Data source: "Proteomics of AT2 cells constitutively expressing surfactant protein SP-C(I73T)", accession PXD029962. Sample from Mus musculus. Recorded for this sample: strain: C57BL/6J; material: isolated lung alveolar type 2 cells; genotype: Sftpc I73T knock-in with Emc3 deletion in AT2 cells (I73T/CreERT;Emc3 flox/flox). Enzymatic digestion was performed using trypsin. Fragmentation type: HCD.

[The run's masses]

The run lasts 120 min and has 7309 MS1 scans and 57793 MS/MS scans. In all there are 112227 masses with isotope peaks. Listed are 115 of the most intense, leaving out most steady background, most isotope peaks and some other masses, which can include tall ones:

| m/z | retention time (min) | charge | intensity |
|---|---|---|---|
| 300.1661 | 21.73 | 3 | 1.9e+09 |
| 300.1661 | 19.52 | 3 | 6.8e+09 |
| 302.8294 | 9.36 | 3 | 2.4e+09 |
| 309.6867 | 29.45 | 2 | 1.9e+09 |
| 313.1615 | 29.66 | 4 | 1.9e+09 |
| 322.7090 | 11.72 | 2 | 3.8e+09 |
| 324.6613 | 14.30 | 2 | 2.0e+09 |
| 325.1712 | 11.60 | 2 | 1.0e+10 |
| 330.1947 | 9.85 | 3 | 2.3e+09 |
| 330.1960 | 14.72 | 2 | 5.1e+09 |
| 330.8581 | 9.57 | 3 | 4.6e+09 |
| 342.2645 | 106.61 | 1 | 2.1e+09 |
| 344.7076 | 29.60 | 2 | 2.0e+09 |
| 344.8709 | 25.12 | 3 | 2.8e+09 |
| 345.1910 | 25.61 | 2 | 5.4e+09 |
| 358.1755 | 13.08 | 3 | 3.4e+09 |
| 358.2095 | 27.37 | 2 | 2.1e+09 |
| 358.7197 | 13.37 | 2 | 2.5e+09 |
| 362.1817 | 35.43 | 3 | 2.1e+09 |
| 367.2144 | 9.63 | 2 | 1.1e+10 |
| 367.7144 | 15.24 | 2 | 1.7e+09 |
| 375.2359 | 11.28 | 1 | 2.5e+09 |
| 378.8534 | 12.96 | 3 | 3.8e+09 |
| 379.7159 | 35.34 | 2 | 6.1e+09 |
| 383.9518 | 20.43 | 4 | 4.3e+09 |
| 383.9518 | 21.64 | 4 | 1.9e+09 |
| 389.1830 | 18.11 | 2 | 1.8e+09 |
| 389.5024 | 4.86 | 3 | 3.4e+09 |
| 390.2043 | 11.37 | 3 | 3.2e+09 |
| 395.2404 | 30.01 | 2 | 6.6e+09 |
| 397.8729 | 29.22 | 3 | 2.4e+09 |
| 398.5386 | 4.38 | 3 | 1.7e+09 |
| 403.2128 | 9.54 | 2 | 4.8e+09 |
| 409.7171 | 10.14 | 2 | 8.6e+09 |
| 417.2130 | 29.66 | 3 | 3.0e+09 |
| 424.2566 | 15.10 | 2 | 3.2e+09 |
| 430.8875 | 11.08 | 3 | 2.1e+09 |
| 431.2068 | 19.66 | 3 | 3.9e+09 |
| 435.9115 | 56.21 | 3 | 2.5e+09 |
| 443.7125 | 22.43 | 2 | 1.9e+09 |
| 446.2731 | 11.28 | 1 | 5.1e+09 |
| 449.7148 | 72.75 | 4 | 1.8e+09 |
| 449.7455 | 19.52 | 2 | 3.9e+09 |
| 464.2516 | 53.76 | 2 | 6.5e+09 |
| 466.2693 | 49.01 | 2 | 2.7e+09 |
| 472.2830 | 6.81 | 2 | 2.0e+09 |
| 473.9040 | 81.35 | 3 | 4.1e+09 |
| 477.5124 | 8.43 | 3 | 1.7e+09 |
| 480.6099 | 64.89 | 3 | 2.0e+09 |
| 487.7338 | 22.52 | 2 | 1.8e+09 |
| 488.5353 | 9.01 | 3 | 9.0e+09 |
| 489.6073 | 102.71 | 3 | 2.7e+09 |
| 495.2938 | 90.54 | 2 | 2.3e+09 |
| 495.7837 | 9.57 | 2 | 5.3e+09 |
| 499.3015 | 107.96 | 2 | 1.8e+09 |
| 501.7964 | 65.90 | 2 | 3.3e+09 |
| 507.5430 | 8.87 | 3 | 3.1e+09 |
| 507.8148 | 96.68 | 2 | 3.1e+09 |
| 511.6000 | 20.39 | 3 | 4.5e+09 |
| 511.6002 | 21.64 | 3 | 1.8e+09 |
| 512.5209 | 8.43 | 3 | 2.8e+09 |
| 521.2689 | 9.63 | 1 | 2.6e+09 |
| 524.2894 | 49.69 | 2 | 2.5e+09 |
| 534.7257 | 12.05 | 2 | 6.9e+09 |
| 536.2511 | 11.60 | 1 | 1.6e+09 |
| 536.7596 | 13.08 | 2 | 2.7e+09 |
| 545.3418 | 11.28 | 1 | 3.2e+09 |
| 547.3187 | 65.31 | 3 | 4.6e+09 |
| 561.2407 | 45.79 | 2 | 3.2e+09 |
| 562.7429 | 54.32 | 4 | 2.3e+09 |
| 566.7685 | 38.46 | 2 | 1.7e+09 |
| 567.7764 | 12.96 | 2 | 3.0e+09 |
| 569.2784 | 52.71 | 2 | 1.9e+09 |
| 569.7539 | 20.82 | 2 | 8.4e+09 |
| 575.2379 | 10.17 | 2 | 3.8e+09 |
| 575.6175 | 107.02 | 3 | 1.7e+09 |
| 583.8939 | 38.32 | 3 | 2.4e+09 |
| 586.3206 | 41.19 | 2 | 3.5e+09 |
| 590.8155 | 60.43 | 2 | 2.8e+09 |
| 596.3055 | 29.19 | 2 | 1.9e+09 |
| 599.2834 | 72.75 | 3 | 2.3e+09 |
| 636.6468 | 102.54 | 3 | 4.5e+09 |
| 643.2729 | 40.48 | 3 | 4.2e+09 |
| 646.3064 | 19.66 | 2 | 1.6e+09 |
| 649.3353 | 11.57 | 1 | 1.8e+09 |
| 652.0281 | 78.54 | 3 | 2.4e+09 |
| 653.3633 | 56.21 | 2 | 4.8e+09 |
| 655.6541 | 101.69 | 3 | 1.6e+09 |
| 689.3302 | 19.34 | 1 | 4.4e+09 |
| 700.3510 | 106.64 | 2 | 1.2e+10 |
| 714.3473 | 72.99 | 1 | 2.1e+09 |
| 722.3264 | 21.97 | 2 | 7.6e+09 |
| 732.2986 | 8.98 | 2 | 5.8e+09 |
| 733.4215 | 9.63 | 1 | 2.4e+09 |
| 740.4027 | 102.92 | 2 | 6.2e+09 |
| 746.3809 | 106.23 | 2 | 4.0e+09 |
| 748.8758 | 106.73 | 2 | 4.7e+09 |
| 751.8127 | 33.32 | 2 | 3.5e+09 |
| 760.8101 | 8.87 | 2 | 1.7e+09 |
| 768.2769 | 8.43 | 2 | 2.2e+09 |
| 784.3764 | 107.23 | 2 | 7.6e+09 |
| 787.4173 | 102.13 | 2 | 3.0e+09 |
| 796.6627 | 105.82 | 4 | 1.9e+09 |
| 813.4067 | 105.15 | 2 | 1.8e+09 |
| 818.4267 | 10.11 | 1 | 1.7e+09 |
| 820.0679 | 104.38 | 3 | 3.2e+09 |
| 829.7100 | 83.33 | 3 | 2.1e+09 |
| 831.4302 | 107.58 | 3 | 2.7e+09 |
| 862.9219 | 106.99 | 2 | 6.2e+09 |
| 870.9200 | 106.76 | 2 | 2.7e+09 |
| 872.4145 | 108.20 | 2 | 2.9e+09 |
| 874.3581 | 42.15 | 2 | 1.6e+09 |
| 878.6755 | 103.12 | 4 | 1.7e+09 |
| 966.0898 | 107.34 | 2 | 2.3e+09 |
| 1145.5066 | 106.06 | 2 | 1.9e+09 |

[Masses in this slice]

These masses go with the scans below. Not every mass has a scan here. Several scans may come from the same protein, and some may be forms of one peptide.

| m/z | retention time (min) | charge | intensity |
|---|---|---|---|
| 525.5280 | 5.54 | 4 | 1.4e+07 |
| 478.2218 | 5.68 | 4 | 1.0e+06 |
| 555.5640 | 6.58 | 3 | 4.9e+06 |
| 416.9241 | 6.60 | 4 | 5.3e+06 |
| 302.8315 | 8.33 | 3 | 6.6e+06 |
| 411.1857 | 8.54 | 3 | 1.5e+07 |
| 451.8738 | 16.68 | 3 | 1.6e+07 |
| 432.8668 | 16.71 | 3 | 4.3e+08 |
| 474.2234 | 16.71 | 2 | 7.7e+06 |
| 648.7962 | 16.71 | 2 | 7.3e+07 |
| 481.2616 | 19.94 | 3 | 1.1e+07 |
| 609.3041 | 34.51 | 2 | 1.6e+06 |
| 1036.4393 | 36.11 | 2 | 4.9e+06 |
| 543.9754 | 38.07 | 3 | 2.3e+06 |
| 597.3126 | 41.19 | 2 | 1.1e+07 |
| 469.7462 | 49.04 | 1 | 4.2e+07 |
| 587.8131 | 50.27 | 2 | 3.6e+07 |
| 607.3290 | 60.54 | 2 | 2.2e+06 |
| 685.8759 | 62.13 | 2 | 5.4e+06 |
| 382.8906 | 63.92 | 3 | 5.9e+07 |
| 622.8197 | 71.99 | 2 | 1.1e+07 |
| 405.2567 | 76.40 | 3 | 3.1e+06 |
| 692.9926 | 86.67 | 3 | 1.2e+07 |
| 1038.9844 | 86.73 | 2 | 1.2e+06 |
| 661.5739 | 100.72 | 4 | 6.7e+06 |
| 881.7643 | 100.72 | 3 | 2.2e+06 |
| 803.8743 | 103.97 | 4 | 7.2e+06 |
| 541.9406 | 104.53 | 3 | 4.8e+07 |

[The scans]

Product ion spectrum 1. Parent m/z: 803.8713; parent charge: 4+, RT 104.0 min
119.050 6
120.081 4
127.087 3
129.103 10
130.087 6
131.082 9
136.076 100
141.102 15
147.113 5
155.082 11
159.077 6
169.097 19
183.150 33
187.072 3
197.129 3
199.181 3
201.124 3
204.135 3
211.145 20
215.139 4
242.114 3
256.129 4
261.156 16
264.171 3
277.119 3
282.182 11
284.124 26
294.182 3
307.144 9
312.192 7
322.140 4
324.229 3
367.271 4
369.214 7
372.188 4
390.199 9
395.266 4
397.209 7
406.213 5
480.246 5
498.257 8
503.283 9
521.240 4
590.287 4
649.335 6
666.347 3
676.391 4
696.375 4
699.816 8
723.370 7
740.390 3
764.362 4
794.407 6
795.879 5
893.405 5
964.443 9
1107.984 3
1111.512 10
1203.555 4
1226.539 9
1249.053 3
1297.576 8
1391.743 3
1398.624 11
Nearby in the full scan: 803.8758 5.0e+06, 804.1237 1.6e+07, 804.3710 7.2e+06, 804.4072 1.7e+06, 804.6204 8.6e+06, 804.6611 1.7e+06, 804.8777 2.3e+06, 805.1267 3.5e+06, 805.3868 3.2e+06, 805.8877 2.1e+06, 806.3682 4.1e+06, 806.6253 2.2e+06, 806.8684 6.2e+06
Proposed peptide: no peptide assigned

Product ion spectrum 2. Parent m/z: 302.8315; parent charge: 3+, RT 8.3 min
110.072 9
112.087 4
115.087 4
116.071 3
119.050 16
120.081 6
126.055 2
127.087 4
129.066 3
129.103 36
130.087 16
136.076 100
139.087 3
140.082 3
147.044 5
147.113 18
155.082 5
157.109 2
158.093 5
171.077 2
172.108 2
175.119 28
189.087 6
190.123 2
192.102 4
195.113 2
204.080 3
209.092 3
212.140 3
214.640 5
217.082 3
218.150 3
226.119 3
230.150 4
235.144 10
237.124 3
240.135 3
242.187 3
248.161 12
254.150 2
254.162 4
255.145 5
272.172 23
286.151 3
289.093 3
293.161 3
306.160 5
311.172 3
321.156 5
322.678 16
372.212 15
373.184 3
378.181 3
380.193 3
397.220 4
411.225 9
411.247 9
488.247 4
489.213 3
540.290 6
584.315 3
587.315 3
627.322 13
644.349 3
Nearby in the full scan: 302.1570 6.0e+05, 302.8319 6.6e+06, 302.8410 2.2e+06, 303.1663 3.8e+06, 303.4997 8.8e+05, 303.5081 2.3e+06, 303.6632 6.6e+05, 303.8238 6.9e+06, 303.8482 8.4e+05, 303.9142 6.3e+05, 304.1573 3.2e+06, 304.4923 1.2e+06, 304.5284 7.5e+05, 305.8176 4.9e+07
Proposed peptide: YVSERPR
Match confidence: almost certain
From: Brefeldin A-inhibited guanine nucleotide-exchange protein 2 (Arfgef2, A2A5R2)
Identified fragments: imm R-NH3 = 112.087, imm Y = 136.076, y1-H2O+ = 157.109, y1-NH3+ = 158.093, y1+ = 175.119, internal SE-CO = 189.087, y3++ = 214.640, internal SE = 217.082, a2+ = 235.144, y2-H2O+ = 254.162, y2-NH3+ = 255.145, y2+ = 272.172, internal ER = 286.151, y5++ = 322.678, y6++ = 372.212, internal SER = 373.184, y3-NH3+ = 411.247, y4-NH3+ = 540.290, y5-NH3+ = 627.322, y5+ = 644.349

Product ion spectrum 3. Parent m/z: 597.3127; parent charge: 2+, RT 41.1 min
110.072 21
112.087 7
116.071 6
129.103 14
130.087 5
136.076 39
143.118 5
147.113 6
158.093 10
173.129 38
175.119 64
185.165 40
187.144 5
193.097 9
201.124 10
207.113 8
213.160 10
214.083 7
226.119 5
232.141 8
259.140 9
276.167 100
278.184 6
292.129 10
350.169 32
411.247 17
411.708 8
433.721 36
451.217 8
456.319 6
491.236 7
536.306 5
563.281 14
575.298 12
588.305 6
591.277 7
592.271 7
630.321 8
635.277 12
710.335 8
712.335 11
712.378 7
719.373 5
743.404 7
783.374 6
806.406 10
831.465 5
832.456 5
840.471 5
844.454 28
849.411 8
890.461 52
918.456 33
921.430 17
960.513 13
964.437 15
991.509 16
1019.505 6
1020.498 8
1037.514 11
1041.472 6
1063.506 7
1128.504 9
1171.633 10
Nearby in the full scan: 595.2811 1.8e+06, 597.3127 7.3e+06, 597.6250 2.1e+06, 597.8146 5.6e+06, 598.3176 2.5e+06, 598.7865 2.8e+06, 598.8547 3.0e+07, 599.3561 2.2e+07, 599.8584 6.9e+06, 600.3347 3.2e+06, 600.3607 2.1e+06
Proposed peptide: LVDTLPQETR with a sodium ion in place of a proton (+21.982 Da) (unlocalised)
Match confidence: highly likely
From: Uteroglobin (Scgb1a1, Q06318)
Identified fragments: imm R-NH3 = 112.087, y1-NH3+ = 158.093, y1+ = 175.119, a2+ = 185.165, b2+ = 213.160, internal PQ = 226.119, y2-NH3+ = 259.140, y2+ = 276.167, b3+ = 350.169, b4+ = 451.217, y8++ = 491.236, precursor-H2O++ = 588.305, y5+ = 630.321, y6+ = 743.404, y7+ = 844.454, a8+ = 890.461, b8+ = 918.456, y8-NH3+ = 964.437, a9+ = 991.509, b9+ = 1019.505, y9-NH3+ = 1063.506

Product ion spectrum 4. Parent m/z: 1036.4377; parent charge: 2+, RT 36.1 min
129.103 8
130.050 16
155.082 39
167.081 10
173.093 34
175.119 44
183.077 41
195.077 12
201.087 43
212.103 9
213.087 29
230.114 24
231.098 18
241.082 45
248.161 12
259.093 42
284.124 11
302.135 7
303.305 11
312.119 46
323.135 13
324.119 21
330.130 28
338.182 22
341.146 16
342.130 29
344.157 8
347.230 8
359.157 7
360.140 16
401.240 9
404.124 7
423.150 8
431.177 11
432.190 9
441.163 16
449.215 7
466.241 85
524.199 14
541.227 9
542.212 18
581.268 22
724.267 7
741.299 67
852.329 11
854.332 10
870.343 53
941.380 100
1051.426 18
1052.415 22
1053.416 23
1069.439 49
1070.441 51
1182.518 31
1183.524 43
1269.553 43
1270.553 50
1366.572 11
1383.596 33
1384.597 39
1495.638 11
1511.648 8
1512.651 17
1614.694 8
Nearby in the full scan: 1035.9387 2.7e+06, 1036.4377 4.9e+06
Proposed peptide: EAEETQNSLQAEC[+57.0215]DQYR picked at isotope +1
Match confidence: about even
Also possible: EAEETQN[+0.9840]SLQAEC[+57.0215]DQYR (less likely); EAEETQ[+0.9840]NSLQAEC[+57.0215]DQYR (less likely)
From: Ribosome-binding protein 1 (Rrbp1, Q99PL5)
Identified fragments, assuming the first: a2+ = 173.093, y1+ = 175.119, b2-H2O+ = 183.077, b2+ = 201.087, internal TQ-H2O = 212.103, internal ET-H2O = 213.087, internal TQ = 230.114, internal ET = 231.098, internal EE-H2O = 241.082, internal EE = 259.093, a3+ = 302.135, b3-H2O+ = 312.119, b3+ = 330.130, y2+ = 338.182, internal ETQ-H2O = 341.146, internal EET-H2O = 342.130, internal TQN = 344.157, internal ETQ = 359.157, internal EET = 360.140, internal C[+57.0215]DQ = 404.124, internal AEET = 431.177, b4-H2O+ = 441.163, y3-NH3+ = 449.215, y3+ = 466.241, b5-H2O+ = 542.212, y4+ = 581.268, y5-NH3+ = 724.267, y5+ = 741.299, y6-H2O+ = 852.329, y6+ = 870.343, y7+ = 941.380, y8-H2O+ = 1051.426, y8-NH3+ = 1052.415, y8-NH3+ isotope = 1053.416, y8+ = 1069.439, y8+ isotope = 1070.441, y9+ = 1182.518, b11-H2O+ = 1183.524, y10+ = 1269.553, y10+ isotope = 1270.553, y11-NH3+ = 1366.572, y11+ = 1383.596, y11+ isotope = 1384.597, y12+ = 1511.648, y12+ isotope = 1512.651

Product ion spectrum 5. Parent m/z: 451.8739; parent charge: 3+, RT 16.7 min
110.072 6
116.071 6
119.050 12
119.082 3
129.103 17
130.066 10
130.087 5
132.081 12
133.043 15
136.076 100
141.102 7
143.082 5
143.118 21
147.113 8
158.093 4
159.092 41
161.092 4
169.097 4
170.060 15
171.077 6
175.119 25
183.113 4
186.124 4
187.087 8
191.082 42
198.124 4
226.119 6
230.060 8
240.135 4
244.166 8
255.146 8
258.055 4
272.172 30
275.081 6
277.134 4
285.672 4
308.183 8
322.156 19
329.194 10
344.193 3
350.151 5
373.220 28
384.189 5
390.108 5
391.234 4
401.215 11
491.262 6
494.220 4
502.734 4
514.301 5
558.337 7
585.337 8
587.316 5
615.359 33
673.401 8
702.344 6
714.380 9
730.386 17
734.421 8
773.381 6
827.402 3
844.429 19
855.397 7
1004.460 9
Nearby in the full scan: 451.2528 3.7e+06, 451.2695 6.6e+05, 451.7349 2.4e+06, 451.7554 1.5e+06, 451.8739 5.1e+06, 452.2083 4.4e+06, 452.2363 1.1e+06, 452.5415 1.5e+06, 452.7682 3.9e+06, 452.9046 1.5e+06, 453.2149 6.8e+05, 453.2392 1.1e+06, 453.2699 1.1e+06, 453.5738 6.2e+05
Proposed peptide: YWC[+57.0215]NDGK[+57.0215]TPR
Match confidence: highly likely
From: Lysozyme C-2 (Lyz2, P08905) (or a close relative)
Identified fragments: imm C(cam) = 133.043, imm Y = 136.076, y1-NH3+ = 158.093, imm W = 159.092, y1+ = 175.119, y2-NH3+ = 255.146, y2+ = 272.172, internal C[+57.0215]N = 275.081, y5++ = 308.183, a2+ = 322.156, internal GK[+57.0215]T = 344.193, b2+ = 350.151, y3+ = 373.220, internal C[+57.0215]ND = 390.108, y8-NH3++ = 494.220, y8++ = 502.734, y4+ = 558.337, y5+ = 615.359, y6+ = 730.386, y7-NH3+ = 827.402, y7+ = 844.429, y8+ = 1004.460

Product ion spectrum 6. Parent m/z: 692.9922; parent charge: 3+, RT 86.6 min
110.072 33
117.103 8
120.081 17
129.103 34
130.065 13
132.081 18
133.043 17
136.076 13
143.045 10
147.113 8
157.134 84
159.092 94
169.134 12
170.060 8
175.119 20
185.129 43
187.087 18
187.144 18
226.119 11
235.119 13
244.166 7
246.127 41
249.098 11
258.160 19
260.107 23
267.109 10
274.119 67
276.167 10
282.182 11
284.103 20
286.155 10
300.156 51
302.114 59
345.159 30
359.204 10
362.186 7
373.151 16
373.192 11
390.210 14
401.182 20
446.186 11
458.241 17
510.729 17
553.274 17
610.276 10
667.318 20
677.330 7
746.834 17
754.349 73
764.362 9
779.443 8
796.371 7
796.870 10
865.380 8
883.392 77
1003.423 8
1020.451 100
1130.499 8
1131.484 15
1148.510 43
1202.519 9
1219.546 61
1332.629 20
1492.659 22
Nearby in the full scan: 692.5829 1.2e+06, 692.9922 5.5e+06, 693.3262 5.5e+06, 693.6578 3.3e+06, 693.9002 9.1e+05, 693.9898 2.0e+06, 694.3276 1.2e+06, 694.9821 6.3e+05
Proposed peptide: LADWVC[+57.0215]LAQHESNYNTR
Match confidence: almost certain
From: Lysozyme C-2 (Lyz2, P08905) (or a close relative)
Identified fragments: imm H = 110.072, imm C(cam) = 133.043, imm Y = 136.076, a2+ = 157.134, imm W = 159.092, y1+ = 175.119, b2+ = 185.129, internal HE-H2O = 249.098, internal WV-CO = 258.160, internal VC[+57.0215] = 260.107, internal HE = 267.109, internal DW-CO = 274.119, y2+ = 276.167, internal WV = 286.155, b3+ = 300.156, internal DW = 302.114, internal C[+57.0215]LA = 345.159, internal ADW = 373.151, internal VC[+57.0215]L = 373.192, y3+ = 390.210, internal DWV = 401.182, internal WVC[+57.0215] = 446.186, y8++ = 510.729, y4+ = 553.274, y10++ = 610.276, y5+ = 667.318, y12++ = 746.834, y6+ = 754.349, y13++ = 796.371, y13++ isotope = 796.870, y7-H2O+ = 865.380, y7+ = 883.392, y8-NH3+ = 1003.423, y8+ = 1020.451, y9-H2O+ = 1130.499, y9-NH3+ = 1131.484, y9+ = 1148.510, y10-NH3+ = 1202.519, y10+ = 1219.546, y11+ = 1332.629, y12+ = 1492.659

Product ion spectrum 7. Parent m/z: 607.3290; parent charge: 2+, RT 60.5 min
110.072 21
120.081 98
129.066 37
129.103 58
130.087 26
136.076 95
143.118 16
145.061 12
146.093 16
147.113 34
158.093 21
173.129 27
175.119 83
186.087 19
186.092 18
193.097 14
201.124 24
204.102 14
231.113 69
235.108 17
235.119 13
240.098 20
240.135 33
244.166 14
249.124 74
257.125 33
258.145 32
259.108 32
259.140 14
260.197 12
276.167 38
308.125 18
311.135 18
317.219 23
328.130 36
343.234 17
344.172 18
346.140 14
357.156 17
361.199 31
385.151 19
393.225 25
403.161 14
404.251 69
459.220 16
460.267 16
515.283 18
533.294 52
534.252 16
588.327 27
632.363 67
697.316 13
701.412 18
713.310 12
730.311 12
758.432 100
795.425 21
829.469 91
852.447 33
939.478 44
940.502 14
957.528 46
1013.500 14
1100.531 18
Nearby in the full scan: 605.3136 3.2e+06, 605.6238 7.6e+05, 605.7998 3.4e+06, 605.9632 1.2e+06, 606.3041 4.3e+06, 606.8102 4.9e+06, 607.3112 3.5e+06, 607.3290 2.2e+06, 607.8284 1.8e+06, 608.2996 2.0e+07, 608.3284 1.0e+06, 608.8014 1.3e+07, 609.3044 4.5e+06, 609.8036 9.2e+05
Proposed peptide: AGQQAGLQVWR
Match confidence: almost certain
From: Scinderin (Scin, Q60604)
Identified fragments: b2+ = 129.066, y1-NH3+ = 158.093, y1+ = 175.119, b3-NH3+ = 240.098, b3+ = 257.125, y2-NH3+ = 344.172, y2+ = 361.199, y3+ = 460.267, y4+ = 588.327, y5+ = 701.412, y6+ = 758.432, y7+ = 829.469, y8-NH3+ = 940.502, y8+ = 957.528

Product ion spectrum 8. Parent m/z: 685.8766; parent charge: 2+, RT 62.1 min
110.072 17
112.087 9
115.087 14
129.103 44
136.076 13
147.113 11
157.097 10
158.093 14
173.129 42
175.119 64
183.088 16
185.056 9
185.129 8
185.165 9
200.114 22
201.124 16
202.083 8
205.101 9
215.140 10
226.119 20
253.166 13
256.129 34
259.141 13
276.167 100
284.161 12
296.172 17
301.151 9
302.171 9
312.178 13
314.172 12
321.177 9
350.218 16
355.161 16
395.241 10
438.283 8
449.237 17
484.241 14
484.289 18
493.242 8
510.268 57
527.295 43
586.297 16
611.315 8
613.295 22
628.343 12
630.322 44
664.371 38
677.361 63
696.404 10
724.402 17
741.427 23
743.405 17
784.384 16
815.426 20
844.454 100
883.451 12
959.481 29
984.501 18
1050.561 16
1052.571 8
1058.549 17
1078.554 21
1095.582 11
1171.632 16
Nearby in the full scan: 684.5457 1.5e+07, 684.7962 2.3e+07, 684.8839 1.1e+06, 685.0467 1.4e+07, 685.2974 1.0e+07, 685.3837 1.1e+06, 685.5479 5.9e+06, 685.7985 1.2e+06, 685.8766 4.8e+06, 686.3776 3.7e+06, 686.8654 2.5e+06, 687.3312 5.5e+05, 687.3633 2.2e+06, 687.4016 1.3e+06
Against scan 3, the neutral mass is about 177.13 Da heavier. Shared peaks include that scan's y1+, y2+, y5+, y6+ and y7+. Shifted by that mass: scan 3's b3+ to 527.295 (b4+ here), b4+ to 628.343 (b5+ here), b8+ to 1095.582 (b9+ here).
Proposed peptide: [+43.0058]-RLVDTLPQETR
Match confidence: highly likely
From: Uteroglobin (Scgb1a1, Q06318)
Identified fragments: imm R-NH3 = 112.087, y1-NH3+ = 158.093, y1+ = 175.119, b1+ = 200.114, internal TL = 215.140, internal PQ = 226.119, y2-NH3+ = 259.141, y2+ = 276.167, b2-NH3+ = 296.172, internal PQE = 355.161, b3-NH3+ = 395.241, b4-NH3+ = 510.268, b4+ = 527.295, b5-NH3+ = 611.315, y5-NH3+ = 613.295, b5+ = 628.343, y5+ = 630.322, precursor-NH3++ = 677.361, b6-NH3+ = 724.402, b6+ = 741.427, y6+ = 743.405, y7+ = 844.454, y8+ = 959.481, y9+ = 1058.549, b9-NH3+ = 1078.554, b9+ = 1095.582, y10+ = 1171.632

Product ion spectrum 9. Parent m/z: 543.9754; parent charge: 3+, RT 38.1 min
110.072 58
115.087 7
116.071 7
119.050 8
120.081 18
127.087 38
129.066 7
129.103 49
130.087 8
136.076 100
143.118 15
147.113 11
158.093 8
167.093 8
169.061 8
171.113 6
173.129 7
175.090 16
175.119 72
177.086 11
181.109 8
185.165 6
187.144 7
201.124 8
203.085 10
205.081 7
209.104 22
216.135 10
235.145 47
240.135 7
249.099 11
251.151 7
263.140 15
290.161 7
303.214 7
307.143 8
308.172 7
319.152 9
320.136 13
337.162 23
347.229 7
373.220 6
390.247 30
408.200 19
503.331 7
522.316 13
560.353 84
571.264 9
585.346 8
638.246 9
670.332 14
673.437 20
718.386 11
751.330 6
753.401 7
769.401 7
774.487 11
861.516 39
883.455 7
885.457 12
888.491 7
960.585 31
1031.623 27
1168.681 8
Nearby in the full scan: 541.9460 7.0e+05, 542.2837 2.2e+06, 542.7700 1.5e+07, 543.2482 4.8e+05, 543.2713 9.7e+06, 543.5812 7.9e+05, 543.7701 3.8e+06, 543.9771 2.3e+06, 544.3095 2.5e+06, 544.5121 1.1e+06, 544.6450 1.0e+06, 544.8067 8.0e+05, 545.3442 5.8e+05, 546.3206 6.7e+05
Proposed peptide: VYAQHAVSTLGISKR
Match confidence: almost certain
From: Inactive hydroxysteroid dehydrogenase-like protein 1 (Hsdl1, Q8BTX9)
Identified fragments: imm H = 110.072, imm Y = 136.076, internal AV-CO = 143.118, y1-NH3+ = 158.093, internal AV = 171.113, internal IS-CO = 173.129, y1+ = 175.119, internal HA-CO = 181.109, internal IS = 201.124, internal HA = 209.104, internal SK = 216.135, a2+ = 235.145, b2+ = 263.140, y2+ = 303.214, internal HAV = 308.172, internal AQH = 337.162, y3-NH3+ = 373.220, y3+ = 390.247, internal AQHA = 408.200, y4+ = 503.331, y5+ = 560.353, b6+ = 670.332, y6+ = 673.437, b7+ = 769.401, y7+ = 774.487, y8+ = 861.516, y9+ = 960.585, y10+ = 1031.623, y11+ = 1168.681

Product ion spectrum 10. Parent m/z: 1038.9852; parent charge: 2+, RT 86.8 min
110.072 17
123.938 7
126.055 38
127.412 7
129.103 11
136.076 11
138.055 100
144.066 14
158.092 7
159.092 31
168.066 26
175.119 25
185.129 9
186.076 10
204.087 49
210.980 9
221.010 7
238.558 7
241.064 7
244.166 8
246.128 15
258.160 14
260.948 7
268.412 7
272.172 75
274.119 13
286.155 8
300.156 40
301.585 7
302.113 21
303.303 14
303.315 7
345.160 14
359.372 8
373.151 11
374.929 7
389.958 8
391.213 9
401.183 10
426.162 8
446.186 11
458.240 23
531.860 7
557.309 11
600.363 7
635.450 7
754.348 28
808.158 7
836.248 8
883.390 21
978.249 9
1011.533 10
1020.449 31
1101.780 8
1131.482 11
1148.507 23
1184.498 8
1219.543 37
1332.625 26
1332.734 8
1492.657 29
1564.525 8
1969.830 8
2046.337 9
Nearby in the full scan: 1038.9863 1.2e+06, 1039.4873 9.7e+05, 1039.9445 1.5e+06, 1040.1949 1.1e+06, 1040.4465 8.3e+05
Same neutral mass as scan 6, in a different charge state and at about the same time. Shared peaks include scan 6's y1+, y6+, y7+, y8+, y9+, y10+, y11+ and y12+.
Proposed peptide: LADWVC[+57.0215]LAQHESNYNTR
Match confidence: almost certain
From: Lysozyme C-2 (Lyz2, P08905) (or a close relative)
Identified fragments: imm H = 110.072, imm Y = 136.076, y1-NH3+ = 158.092, imm W = 159.092, y1+ = 175.119, b2+ = 185.129, b3+ = 300.156, internal C[+57.0215]LA = 345.160, internal ADW = 373.151, internal DWV = 401.183, internal WVC[+57.0215] = 446.186, y6+ = 754.348, y7+ = 883.390, y8+ = 1020.449, y9-NH3+ = 1131.482, y9+ = 1148.507, y10+ = 1219.543, y11+ = 1332.625, y12+ = 1492.657

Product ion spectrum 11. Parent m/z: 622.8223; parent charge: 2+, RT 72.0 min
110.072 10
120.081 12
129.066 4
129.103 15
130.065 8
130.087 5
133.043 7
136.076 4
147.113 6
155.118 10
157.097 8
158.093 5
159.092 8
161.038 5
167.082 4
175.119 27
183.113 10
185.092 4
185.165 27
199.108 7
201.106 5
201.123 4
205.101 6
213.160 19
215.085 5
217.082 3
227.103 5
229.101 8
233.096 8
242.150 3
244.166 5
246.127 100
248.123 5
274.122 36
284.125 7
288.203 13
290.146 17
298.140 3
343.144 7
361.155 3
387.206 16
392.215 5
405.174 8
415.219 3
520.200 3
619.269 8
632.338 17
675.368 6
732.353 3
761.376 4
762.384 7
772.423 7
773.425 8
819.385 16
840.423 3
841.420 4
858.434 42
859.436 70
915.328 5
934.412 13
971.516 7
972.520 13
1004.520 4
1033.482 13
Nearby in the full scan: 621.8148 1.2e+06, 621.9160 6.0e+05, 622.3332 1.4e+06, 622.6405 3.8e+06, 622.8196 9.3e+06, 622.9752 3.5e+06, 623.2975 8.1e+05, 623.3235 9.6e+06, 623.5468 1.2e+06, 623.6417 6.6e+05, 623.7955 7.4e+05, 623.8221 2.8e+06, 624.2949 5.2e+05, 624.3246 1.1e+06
Proposed peptide: C[+57.0215]LLPEGASELR
Match confidence: almost certain
From: Aminopeptidase B (Rnpep, Q8VCT3)
Identified fragments: a1+ = 133.043, y1-NH3+ = 158.093, y1+ = 175.119, a2+ = 246.127, b2+ = 274.122, internal PEG = 284.125, y2+ = 288.203, b3+ = 387.206, y6+ = 632.338, y7+ = 761.376, y8-H2O+ = 840.423, y8+ = 858.434, y9+ = 971.516

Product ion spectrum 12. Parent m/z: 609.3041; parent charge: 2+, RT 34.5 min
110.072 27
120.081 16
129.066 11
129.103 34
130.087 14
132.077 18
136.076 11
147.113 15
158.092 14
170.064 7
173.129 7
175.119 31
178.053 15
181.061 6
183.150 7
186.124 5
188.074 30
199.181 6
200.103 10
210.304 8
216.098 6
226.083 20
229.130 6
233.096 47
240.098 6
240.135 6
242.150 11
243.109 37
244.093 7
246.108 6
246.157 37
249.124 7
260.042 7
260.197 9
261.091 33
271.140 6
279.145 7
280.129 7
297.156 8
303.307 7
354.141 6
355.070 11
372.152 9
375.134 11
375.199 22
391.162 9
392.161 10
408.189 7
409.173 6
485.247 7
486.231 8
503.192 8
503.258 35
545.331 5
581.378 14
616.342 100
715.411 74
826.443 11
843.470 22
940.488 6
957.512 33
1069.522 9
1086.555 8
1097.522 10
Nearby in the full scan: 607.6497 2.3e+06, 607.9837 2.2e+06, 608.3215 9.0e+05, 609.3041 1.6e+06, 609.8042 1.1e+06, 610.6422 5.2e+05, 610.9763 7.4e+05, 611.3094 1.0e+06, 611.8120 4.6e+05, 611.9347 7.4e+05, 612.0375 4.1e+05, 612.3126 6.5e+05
Proposed peptide: MENQVLQEAR
Match confidence: almost certain
From: Brefeldin A-inhibited guanine nucleotide-exchange protein 2 (Arfgef2, A2A5R2)
Identified fragments: y1-NH3+ = 158.092, y1+ = 175.119, internal EN-CO = 216.098, internal EN-H2O = 226.083, y2-NH3+ = 229.130, a2+ = 233.096, internal LQ = 242.150, internal NQ = 243.109, internal EN = 244.093, y2+ = 246.157, b2+ = 261.091, internal ENQ-H2O = 354.141, internal ENQ = 372.152, b3+ = 375.134, y3+ = 375.199, y4-H2O+ = 485.247, y4-NH3+ = 486.231, b4+ = 503.192, y4+ = 503.258, y5+ = 616.342, y6+ = 715.411, y7-NH3+ = 826.443, y7+ = 843.470, y8-NH3+ = 940.488, y8+ = 957.512, y9-NH3+ = 1069.522, y9+ = 1086.555

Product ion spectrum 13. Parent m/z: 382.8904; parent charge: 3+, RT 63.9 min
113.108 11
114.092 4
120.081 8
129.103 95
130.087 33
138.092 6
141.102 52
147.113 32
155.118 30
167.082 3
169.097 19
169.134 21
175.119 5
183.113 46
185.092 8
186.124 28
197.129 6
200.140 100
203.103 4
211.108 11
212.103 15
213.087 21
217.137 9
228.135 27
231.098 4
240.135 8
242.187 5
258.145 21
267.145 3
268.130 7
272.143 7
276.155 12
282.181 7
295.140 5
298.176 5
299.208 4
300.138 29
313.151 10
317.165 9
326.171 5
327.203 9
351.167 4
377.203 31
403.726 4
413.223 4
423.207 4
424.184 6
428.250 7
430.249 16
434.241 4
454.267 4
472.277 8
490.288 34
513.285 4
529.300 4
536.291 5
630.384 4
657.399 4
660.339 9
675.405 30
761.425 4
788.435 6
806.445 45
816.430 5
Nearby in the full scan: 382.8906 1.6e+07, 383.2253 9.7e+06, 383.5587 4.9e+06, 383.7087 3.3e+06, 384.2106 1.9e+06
Proposed peptide: INIMK[+57.0215]LTEK
Match confidence: more likely than not
From: Uteroglobin (Scgb1a1, Q06318), if the peptide is right
Identified fragments: y1-H2O+ = 129.103, y1-NH3+ = 130.087, y1+ = 147.113, a2+ = 200.140, internal TE-CO = 203.103, b2-NH3+ = 211.108, internal TE-H2O = 213.087, b2+ = 228.135, internal TE = 231.098, y2-H2O+ = 258.145, y2+ = 276.155, internal K[+57.0215]L = 299.208, internal MK[+57.0215] = 317.165, y3+ = 377.203, y6++ = 403.726, internal IMK[+57.0215] = 430.249, y4-H2O+ = 472.277, y4+ = 490.288, internal K[+57.0215]LTE = 529.300, y5-H2O+ = 657.399, y5+ = 675.405, y6-H2O+ = 788.435, y6+ = 806.445

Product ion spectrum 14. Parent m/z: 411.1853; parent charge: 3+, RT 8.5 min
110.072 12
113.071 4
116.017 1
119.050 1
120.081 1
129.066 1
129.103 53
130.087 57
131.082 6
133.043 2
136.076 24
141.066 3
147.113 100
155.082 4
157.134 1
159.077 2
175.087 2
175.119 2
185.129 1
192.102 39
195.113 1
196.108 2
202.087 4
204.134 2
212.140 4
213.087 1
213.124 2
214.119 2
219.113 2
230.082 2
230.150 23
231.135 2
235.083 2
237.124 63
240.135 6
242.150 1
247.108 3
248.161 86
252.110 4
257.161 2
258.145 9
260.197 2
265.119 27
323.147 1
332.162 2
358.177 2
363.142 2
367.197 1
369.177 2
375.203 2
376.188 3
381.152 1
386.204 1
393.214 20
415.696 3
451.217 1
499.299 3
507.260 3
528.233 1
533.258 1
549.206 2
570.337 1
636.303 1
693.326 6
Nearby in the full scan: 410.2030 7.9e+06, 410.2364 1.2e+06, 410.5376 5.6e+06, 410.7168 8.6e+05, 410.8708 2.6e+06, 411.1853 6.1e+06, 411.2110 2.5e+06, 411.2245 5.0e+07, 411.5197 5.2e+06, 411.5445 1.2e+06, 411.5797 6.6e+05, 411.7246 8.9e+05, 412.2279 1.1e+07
Proposed peptide: GTENHGESC[+57.0215]LK
Match confidence: almost certain
From: Leucine-rich repeat flightless-interacting protein 1 (Lrrfip1, Q3UZ39)
Identified fragments: imm H = 110.072, y1-H2O+ = 129.103, y1-NH3+ = 130.087, a2+ = 131.082, imm C(cam) = 133.043, b2-H2O+ = 141.066, y1+ = 147.113, b2+ = 159.077, y2+ = 260.197, internal ENH-H2O = 363.142, internal ENH = 381.152, y7++ = 415.696, y4+ = 507.260, y9-H2O++ = 528.233, y5+ = 636.303, y6+ = 693.326

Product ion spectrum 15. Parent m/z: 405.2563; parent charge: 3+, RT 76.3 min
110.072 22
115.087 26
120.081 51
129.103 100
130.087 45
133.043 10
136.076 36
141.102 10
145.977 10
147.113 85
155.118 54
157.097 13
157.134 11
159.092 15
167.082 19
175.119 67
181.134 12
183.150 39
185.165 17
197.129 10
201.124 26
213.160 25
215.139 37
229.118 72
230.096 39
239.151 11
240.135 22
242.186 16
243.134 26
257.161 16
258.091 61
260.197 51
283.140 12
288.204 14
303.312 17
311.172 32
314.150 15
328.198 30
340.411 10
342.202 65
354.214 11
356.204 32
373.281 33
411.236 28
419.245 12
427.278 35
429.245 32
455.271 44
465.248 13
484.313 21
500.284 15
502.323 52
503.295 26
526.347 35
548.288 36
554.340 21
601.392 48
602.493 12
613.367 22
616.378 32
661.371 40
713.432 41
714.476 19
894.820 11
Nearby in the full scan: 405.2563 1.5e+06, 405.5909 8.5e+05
Proposed peptide: no reliable match

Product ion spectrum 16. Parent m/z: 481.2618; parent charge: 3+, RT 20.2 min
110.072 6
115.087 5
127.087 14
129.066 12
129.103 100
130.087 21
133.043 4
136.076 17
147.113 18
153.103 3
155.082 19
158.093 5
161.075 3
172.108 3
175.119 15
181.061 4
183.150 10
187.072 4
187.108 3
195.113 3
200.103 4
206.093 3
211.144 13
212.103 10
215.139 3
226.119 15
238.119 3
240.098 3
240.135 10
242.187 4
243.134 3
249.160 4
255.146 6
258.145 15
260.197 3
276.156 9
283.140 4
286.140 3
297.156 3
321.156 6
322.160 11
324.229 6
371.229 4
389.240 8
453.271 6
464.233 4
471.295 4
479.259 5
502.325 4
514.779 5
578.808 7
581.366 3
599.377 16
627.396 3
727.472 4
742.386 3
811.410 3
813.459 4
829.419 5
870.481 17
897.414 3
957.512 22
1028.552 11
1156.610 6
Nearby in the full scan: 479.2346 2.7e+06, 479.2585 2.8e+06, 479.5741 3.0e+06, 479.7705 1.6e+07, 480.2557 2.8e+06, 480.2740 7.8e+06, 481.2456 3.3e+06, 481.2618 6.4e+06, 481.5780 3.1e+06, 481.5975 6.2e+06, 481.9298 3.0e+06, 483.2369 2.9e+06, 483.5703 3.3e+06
Proposed peptide: unidentified
A peptide near this m/z would explain some peaks: MGPGAASGGERPNLK/3 at m/z 481.25, with y1+ = 147.113, y2+ = 260.197, y4+ = 471.295, y5+ = 627.396, y7+ = 813.459, y8+ = 870.481, y9+ = 957.512, y10+ = 1028.552, y12+ = 1156.610

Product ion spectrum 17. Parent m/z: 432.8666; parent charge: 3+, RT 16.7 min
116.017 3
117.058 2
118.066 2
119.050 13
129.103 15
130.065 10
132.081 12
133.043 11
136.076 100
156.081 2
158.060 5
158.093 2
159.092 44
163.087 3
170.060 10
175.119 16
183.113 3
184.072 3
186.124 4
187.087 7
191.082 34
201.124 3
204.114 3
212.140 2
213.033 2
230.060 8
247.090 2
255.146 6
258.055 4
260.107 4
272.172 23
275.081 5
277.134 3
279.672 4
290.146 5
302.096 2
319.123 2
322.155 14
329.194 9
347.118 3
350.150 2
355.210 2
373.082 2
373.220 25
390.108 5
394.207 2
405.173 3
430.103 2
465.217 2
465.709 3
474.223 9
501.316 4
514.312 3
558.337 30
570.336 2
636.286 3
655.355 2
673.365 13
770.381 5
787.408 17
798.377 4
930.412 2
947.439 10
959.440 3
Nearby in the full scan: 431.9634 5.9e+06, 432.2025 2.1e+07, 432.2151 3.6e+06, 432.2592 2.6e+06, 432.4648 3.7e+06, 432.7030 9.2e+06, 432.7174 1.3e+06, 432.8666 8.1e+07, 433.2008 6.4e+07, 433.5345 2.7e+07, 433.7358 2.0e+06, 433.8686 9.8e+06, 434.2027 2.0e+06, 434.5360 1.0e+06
Compared with scan 5, the neutral mass is about 57.02 Da lighter. Shared peaks include scan 5's b2+, y1+, y2+ and y3+. Moved by the same mass, divided by the ion's charge: scan 5's y4+ to 501.316, y5+ to 558.337, y5++ to 279.672, y6+ to 673.365, y7+ to 787.408.
Proposed peptide: YWC[+57.0215]NDGKTPR
Match confidence: almost certain
From: Lysozyme C-2 (Lyz2, P08905) (or a close relative)
Identified fragments: imm C(cam) = 133.043, imm Y = 136.076, y1-NH3+ = 158.093, imm W = 159.092, y1+ = 175.119, internal GK = 186.124, y2-NH3+ = 255.146, y2+ = 272.172, internal C[+57.0215]N = 275.081, y5++ = 279.672, internal WC[+57.0215]-CO = 319.123, a2+ = 322.155, internal WC[+57.0215] = 347.118, b2+ = 350.150, y3-H2O+ = 355.210, y3+ = 373.220, internal C[+57.0215]ND = 390.108, y7++ = 394.207, y8-H2O++ = 465.217, y8-NH3++ = 465.709, y8++ = 474.223, y4+ = 501.316, y5+ = 558.337, y6-H2O+ = 655.355, y6+ = 673.365, y7-NH3+ = 770.381, y7+ = 787.408, y8-NH3+ = 930.412, y8+ = 947.439

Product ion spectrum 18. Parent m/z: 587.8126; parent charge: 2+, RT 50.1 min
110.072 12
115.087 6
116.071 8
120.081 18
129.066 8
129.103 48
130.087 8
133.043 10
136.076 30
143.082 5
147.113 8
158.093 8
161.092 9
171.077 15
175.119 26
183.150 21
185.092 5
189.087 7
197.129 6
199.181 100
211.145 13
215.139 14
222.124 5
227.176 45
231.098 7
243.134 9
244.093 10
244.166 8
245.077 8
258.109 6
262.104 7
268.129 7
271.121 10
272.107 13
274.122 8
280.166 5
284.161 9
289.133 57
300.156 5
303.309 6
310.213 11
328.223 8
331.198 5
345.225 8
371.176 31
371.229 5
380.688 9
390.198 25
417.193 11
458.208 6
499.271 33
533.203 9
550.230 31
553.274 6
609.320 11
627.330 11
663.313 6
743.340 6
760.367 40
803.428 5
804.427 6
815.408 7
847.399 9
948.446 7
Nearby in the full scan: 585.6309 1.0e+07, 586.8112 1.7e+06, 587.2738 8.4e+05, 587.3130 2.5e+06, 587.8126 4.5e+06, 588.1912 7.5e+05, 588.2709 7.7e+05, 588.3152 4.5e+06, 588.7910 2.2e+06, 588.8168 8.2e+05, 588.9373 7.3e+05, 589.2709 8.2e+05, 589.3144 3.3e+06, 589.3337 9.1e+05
Proposed peptide: ILTSPLC[+57.0215]KQD
Match confidence: almost certain
From: Uteroglobin (Scgb1a1, Q06318)
Identified fragments: imm C(cam) = 133.043, a2+ = 199.181, b2+ = 227.176, y2-H2O+ = 244.093, y2-NH3+ = 245.077, y2+ = 262.104, b3-H2O+ = 310.213, b3+ = 328.223, internal PLC[+57.0215] = 371.176, y6++ = 380.688, y3+ = 390.198, internal C[+57.0215]KQ = 417.193, internal SPLC[+57.0215] = 458.208, internal PLC[+57.0215]K = 499.271, y4-NH3+ = 533.203, y4+ = 550.230, internal PLC[+57.0215]KQ = 627.330, y5+ = 663.313, y6-NH3+ = 743.340, y6+ = 760.367, y7+ = 847.399, y8+ = 948.446

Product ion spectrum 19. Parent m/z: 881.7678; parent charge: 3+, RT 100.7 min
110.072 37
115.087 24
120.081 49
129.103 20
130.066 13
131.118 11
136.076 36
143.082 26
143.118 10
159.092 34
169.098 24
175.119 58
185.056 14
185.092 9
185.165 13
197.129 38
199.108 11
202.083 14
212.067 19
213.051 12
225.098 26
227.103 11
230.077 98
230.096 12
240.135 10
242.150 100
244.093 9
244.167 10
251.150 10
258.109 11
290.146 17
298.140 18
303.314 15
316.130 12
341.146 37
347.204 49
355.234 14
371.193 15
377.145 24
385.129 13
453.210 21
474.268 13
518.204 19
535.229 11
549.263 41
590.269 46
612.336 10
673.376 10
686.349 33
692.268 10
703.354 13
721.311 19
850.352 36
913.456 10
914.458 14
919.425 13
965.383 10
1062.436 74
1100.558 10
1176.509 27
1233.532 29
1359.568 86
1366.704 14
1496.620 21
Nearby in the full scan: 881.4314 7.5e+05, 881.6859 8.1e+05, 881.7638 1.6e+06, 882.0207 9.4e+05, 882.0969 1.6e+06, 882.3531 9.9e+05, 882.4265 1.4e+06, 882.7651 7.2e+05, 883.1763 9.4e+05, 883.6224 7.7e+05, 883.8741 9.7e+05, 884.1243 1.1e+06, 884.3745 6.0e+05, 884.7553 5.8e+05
Proposed peptide: AAVLQELATHLHPAEPDEGDSDATR
Match confidence: highly likely
From: LRAT domain containing 1 (Lratd2, D3YXJ5)
Identified fragments: imm H = 110.072, a2+ = 115.087, b2+ = 143.082, y1+ = 175.119, b3+ = 242.150, internal PAE = 298.140, y3+ = 347.204, b4+ = 355.234, internal LQE = 371.193, y5+ = 549.263, b6+ = 612.336, y7+ = 721.311, y8+ = 850.352, y9+ = 965.383, y10+ = 1062.436, y13+ = 1359.568, y14+ = 1496.620

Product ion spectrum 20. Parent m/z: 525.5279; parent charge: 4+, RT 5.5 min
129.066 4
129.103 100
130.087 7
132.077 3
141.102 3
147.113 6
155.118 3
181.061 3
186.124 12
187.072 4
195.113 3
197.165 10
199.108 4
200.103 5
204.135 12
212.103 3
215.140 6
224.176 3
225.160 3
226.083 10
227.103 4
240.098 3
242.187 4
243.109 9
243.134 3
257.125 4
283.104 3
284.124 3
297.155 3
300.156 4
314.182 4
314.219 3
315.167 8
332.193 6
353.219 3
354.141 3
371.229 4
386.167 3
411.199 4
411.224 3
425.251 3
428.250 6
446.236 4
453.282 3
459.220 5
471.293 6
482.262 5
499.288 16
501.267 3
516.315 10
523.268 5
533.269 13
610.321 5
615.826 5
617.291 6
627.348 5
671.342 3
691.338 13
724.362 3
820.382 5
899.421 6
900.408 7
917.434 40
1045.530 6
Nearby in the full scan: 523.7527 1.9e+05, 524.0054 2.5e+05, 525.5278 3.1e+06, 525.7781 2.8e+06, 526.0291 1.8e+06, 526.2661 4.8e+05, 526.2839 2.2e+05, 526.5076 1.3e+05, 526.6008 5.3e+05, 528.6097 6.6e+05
Proposed peptide: KIEGAQNQGKKPEGTSNQGK
Match confidence: almost certain
From: Ribosome-binding protein 1 (Rrbp1, Q99PL5)
Identified fragments: internal GA = 129.066, y1-H2O+ = 129.103, y1-NH3+ = 130.087, y1+ = 147.113, y2-H2O+ = 186.124, internal EG = 187.072, internal PE-CO = 199.108, internal AQ = 200.103, y2+ = 204.135, internal IE-CO = 215.140, b2-H2O+ = 224.176, b2-NH3+ = 225.160, internal PE = 227.103, b2+ = 242.187, internal QN = 243.109, internal IE = 243.134, internal GAQ = 257.125, internal PEG = 284.124, internal IEG = 300.156, y3-H2O+ = 314.182, internal GKK = 314.219, y3-NH3+ = 315.167, y3+ = 332.193, b3-H2O+ = 353.219, b3+ = 371.229, internal EGAQ = 386.167, b4-NH3+ = 411.224, b4+ = 428.250, y4+ = 446.236, y9++ = 459.220, a5+ = 471.293, b5-NH3+ = 482.262, b5+ = 499.288, y10++ = 523.268, y5+ = 533.269, b6-NH3+ = 610.321, y12++ = 615.826, y6-NH3+ = 617.291, b6+ = 627.348, y13-NH3++ = 671.342, y7+ = 691.338, b7-NH3+ = 724.362, y8+ = 820.382, y9-H2O+ = 899.421, y9-NH3+ = 900.408, y9+ = 917.434, y10+ = 1045.530

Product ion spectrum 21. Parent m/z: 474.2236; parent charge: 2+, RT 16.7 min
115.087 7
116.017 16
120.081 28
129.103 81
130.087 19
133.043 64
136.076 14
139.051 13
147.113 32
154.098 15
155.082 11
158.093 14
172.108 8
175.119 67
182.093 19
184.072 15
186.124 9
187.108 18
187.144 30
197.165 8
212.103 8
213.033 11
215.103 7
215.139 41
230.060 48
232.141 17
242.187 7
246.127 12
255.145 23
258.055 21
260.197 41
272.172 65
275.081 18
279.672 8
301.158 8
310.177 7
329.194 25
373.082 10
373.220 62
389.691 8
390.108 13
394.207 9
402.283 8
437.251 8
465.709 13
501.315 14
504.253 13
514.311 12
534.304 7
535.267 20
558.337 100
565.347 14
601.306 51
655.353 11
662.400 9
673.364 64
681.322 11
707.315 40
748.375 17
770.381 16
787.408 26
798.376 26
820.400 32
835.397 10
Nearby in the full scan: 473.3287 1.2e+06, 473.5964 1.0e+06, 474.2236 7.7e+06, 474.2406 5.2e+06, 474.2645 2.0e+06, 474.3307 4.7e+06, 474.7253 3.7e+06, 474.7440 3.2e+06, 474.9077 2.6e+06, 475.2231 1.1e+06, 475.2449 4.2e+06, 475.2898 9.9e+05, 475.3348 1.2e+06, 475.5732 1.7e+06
Relative to scan 17, the neutral mass is about 349.15 Da lighter. The two peak together, so the shorter may have broken off the longer in the ion source. Shared peaks include scan 17's y2+, y3+, y4+, y5+, y5++, y6+, y7+ and y7++.
Proposed peptide: C[+57.0215]NDGKTPR
Match confidence: almost certain
From: Lysozyme C-2 (Lyz2, P08905) (or a close relative)
Identified fragments: a1+ = 133.043, y1-NH3+ = 158.093, y1+ = 175.119, internal GK = 186.124, y2-NH3+ = 255.145, b2-NH3+ = 258.055, y2+ = 272.172, b2+ = 275.081, y5++ = 279.672, b3-NH3+ = 373.082, y3+ = 373.220, b3+ = 390.108, y7++ = 394.207, precursor-NH3++ = 465.709, y4+ = 501.315, y5+ = 558.337, y6-H2O+ = 655.353, y6+ = 673.364, y7-NH3+ = 770.381, y7+ = 787.408

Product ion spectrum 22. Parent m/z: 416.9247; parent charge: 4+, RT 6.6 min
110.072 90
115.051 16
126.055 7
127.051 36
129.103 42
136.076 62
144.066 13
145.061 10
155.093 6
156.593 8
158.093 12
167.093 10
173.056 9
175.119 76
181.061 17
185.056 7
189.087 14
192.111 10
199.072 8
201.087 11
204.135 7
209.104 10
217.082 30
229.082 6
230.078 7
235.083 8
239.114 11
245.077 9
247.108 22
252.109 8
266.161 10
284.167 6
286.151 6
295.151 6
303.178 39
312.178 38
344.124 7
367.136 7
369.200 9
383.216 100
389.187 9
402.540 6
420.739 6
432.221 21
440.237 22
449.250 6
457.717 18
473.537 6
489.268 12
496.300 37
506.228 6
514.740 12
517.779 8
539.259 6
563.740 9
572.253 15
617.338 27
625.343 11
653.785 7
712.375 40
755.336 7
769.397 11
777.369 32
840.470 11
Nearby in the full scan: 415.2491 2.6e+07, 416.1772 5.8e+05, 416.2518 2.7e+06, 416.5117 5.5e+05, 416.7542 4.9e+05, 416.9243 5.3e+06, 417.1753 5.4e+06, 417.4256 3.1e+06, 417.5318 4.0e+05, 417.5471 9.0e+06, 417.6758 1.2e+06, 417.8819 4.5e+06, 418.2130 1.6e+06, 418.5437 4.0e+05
Proposed peptide: GGDEYDNHC[+57.0215]GKEQR
Match confidence: almost certain
From: Cation-dependent mannose-6-phosphate receptor (M6pr, P24668)
Identified fragments: imm H = 110.072, b2+ = 115.051, imm Y = 136.076, internal GD-CO = 145.061, y1-NH3+ = 158.093, internal GD = 173.056, y1+ = 175.119, internal DE-CO = 217.082, b3+ = 230.078, internal DE = 245.077, internal NH = 252.109, y2-NH3+ = 286.151, y2+ = 303.178, internal DNH = 367.136, y6++ = 389.187, y3+ = 432.221, y7++ = 457.717, y8-NH3++ = 506.228, y8++ = 514.740, y9-NH3++ = 563.740, y9++ = 572.253, y5+ = 617.338, y10++ = 653.785, y6+ = 777.369

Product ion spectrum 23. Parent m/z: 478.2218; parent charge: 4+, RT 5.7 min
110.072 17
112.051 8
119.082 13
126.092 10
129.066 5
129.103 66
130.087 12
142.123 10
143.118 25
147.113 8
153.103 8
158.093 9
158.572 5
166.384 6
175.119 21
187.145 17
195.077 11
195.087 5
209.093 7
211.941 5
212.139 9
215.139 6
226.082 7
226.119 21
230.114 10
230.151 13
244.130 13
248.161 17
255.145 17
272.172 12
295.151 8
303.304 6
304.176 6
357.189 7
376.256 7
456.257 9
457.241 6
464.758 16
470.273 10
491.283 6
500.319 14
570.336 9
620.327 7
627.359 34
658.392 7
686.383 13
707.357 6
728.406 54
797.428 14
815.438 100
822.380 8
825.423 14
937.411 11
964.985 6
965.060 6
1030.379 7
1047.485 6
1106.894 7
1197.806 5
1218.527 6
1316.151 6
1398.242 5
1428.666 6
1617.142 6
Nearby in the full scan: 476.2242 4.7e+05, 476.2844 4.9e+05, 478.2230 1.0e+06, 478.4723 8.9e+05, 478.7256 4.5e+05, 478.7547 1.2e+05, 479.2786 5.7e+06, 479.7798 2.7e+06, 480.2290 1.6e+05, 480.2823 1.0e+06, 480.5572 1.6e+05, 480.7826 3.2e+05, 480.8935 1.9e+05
Proposed peptide: ITQNSGEDKDDSEDKTK
Match confidence: almost certain
From: Microtubule-associated serine/threonine-protein kinase 4 (Mast4, Q811L6)
Identified fragments: y3+++ = 126.092, y1-H2O+ = 129.103, y1-NH3+ = 130.087, y1+ = 147.113, a2+ = 187.145, b2+ = 215.139, y2-H2O+ = 230.151, y2+ = 248.161, y3+ = 376.256, b4+ = 457.241, y4+ = 491.283, y5+ = 620.327, y6+ = 707.357, y7+ = 822.380, y8+ = 937.411

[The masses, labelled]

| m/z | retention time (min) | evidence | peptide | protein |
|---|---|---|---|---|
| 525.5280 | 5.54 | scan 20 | KIEGAQNQGKKPEGTSNQGK | Rrbp1 |
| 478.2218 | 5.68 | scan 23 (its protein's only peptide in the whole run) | ITQNSGEDKDDSEDKTK | Mast4 (rests on one peptide) |
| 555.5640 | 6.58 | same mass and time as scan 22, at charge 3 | GGDEYDNHC[+57.0215]GKEQR | M6pr |
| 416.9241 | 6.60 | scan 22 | GGDEYDNHC[+57.0215]GKEQR | M6pr |
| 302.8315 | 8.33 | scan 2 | YVSERPR | Arfgef2 |
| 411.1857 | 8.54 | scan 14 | GTENHGESC[+57.0215]LK | Lrrfip1 |
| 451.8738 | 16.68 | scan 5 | YWC[+57.0215]NDGK[+57.0215]TPR | Lyz2 (or a close relative) |
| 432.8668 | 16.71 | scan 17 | YWC[+57.0215]NDGKTPR | Lyz2 (or a close relative) |
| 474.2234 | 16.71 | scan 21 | C[+57.0215]NDGKTPR | Lyz2 (or a close relative) |
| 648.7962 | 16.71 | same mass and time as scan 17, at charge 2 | YWC[+57.0215]NDGKTPR | Lyz2 (or a close relative) |
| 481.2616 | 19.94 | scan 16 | unknown | - |
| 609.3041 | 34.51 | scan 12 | MENQVLQEAR | Arfgef2 |
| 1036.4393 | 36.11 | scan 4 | EAEETQNSLQAEC[+57.0215]DQYR picked at isotope +1 (modification uncertain) | Rrbp1 |
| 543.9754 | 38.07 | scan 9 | VYAQHAVSTLGISKR | Hsdl1 |
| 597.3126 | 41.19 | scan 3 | LVDTLPQETR and a sodium ion in place of a proton (+21.982 Da), position not fixed by the fragments | Scgb1a1 |
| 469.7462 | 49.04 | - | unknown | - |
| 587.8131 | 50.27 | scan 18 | ILTSPLC[+57.0215]KQD | Scgb1a1 |
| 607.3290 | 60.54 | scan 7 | AGQQAGLQVWR | Scin |
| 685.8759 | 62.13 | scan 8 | [+43.0058]-RLVDTLPQETR | Scgb1a1 |
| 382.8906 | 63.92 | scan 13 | INIMK[+57.0215]LTEK (uncertain) | Scgb1a1, if the peptide is right |
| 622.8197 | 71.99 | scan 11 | C[+57.0215]LLPEGASELR | Rnpep |
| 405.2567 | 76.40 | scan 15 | unknown | - |
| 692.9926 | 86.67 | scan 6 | LADWVC[+57.0215]LAQHESNYNTR | Lyz2 (or a close relative) |
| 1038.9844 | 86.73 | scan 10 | LADWVC[+57.0215]LAQHESNYNTR | Lyz2 (or a close relative) |
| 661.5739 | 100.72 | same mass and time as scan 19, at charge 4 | AAVLQELATHLHPAEPDEGDSDATR | Lratd2 |
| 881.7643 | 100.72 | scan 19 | AAVLQELATHLHPAEPDEGDSDATR | Lratd2 |
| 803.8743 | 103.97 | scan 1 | unknown | - |
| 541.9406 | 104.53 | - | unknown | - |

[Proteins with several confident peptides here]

- Scans 2 and 12: 2 peptides of Brefeldin A-inhibited guanine nucleotide-exchange protein 2 (Arfgef2, A2A5R2). These scans cover residues 197-206 and 1307-1313 of its 1792 residues.
- Scans 3, 8 and 18: 3 peptides of Uteroglobin (Scgb1a1, Q06318). These scans cover residues 64-74 and 84-93 of its 96 residues. Scan 13 may belong here too.
- Scans 4 and 20: 2 peptides of Ribosome-binding protein 1 (Rrbp1, Q99PL5). These scans cover residues 431-450 and 1315-1331 of its 1605 residues.
- Scans 5, 6, 10, 17 and 21: 3 peptides of Lysozyme C-2 (Lyz2, P08905). These scans cover residues 43-59 and 81-90 of its 148 residues. Each could also come from a close relative.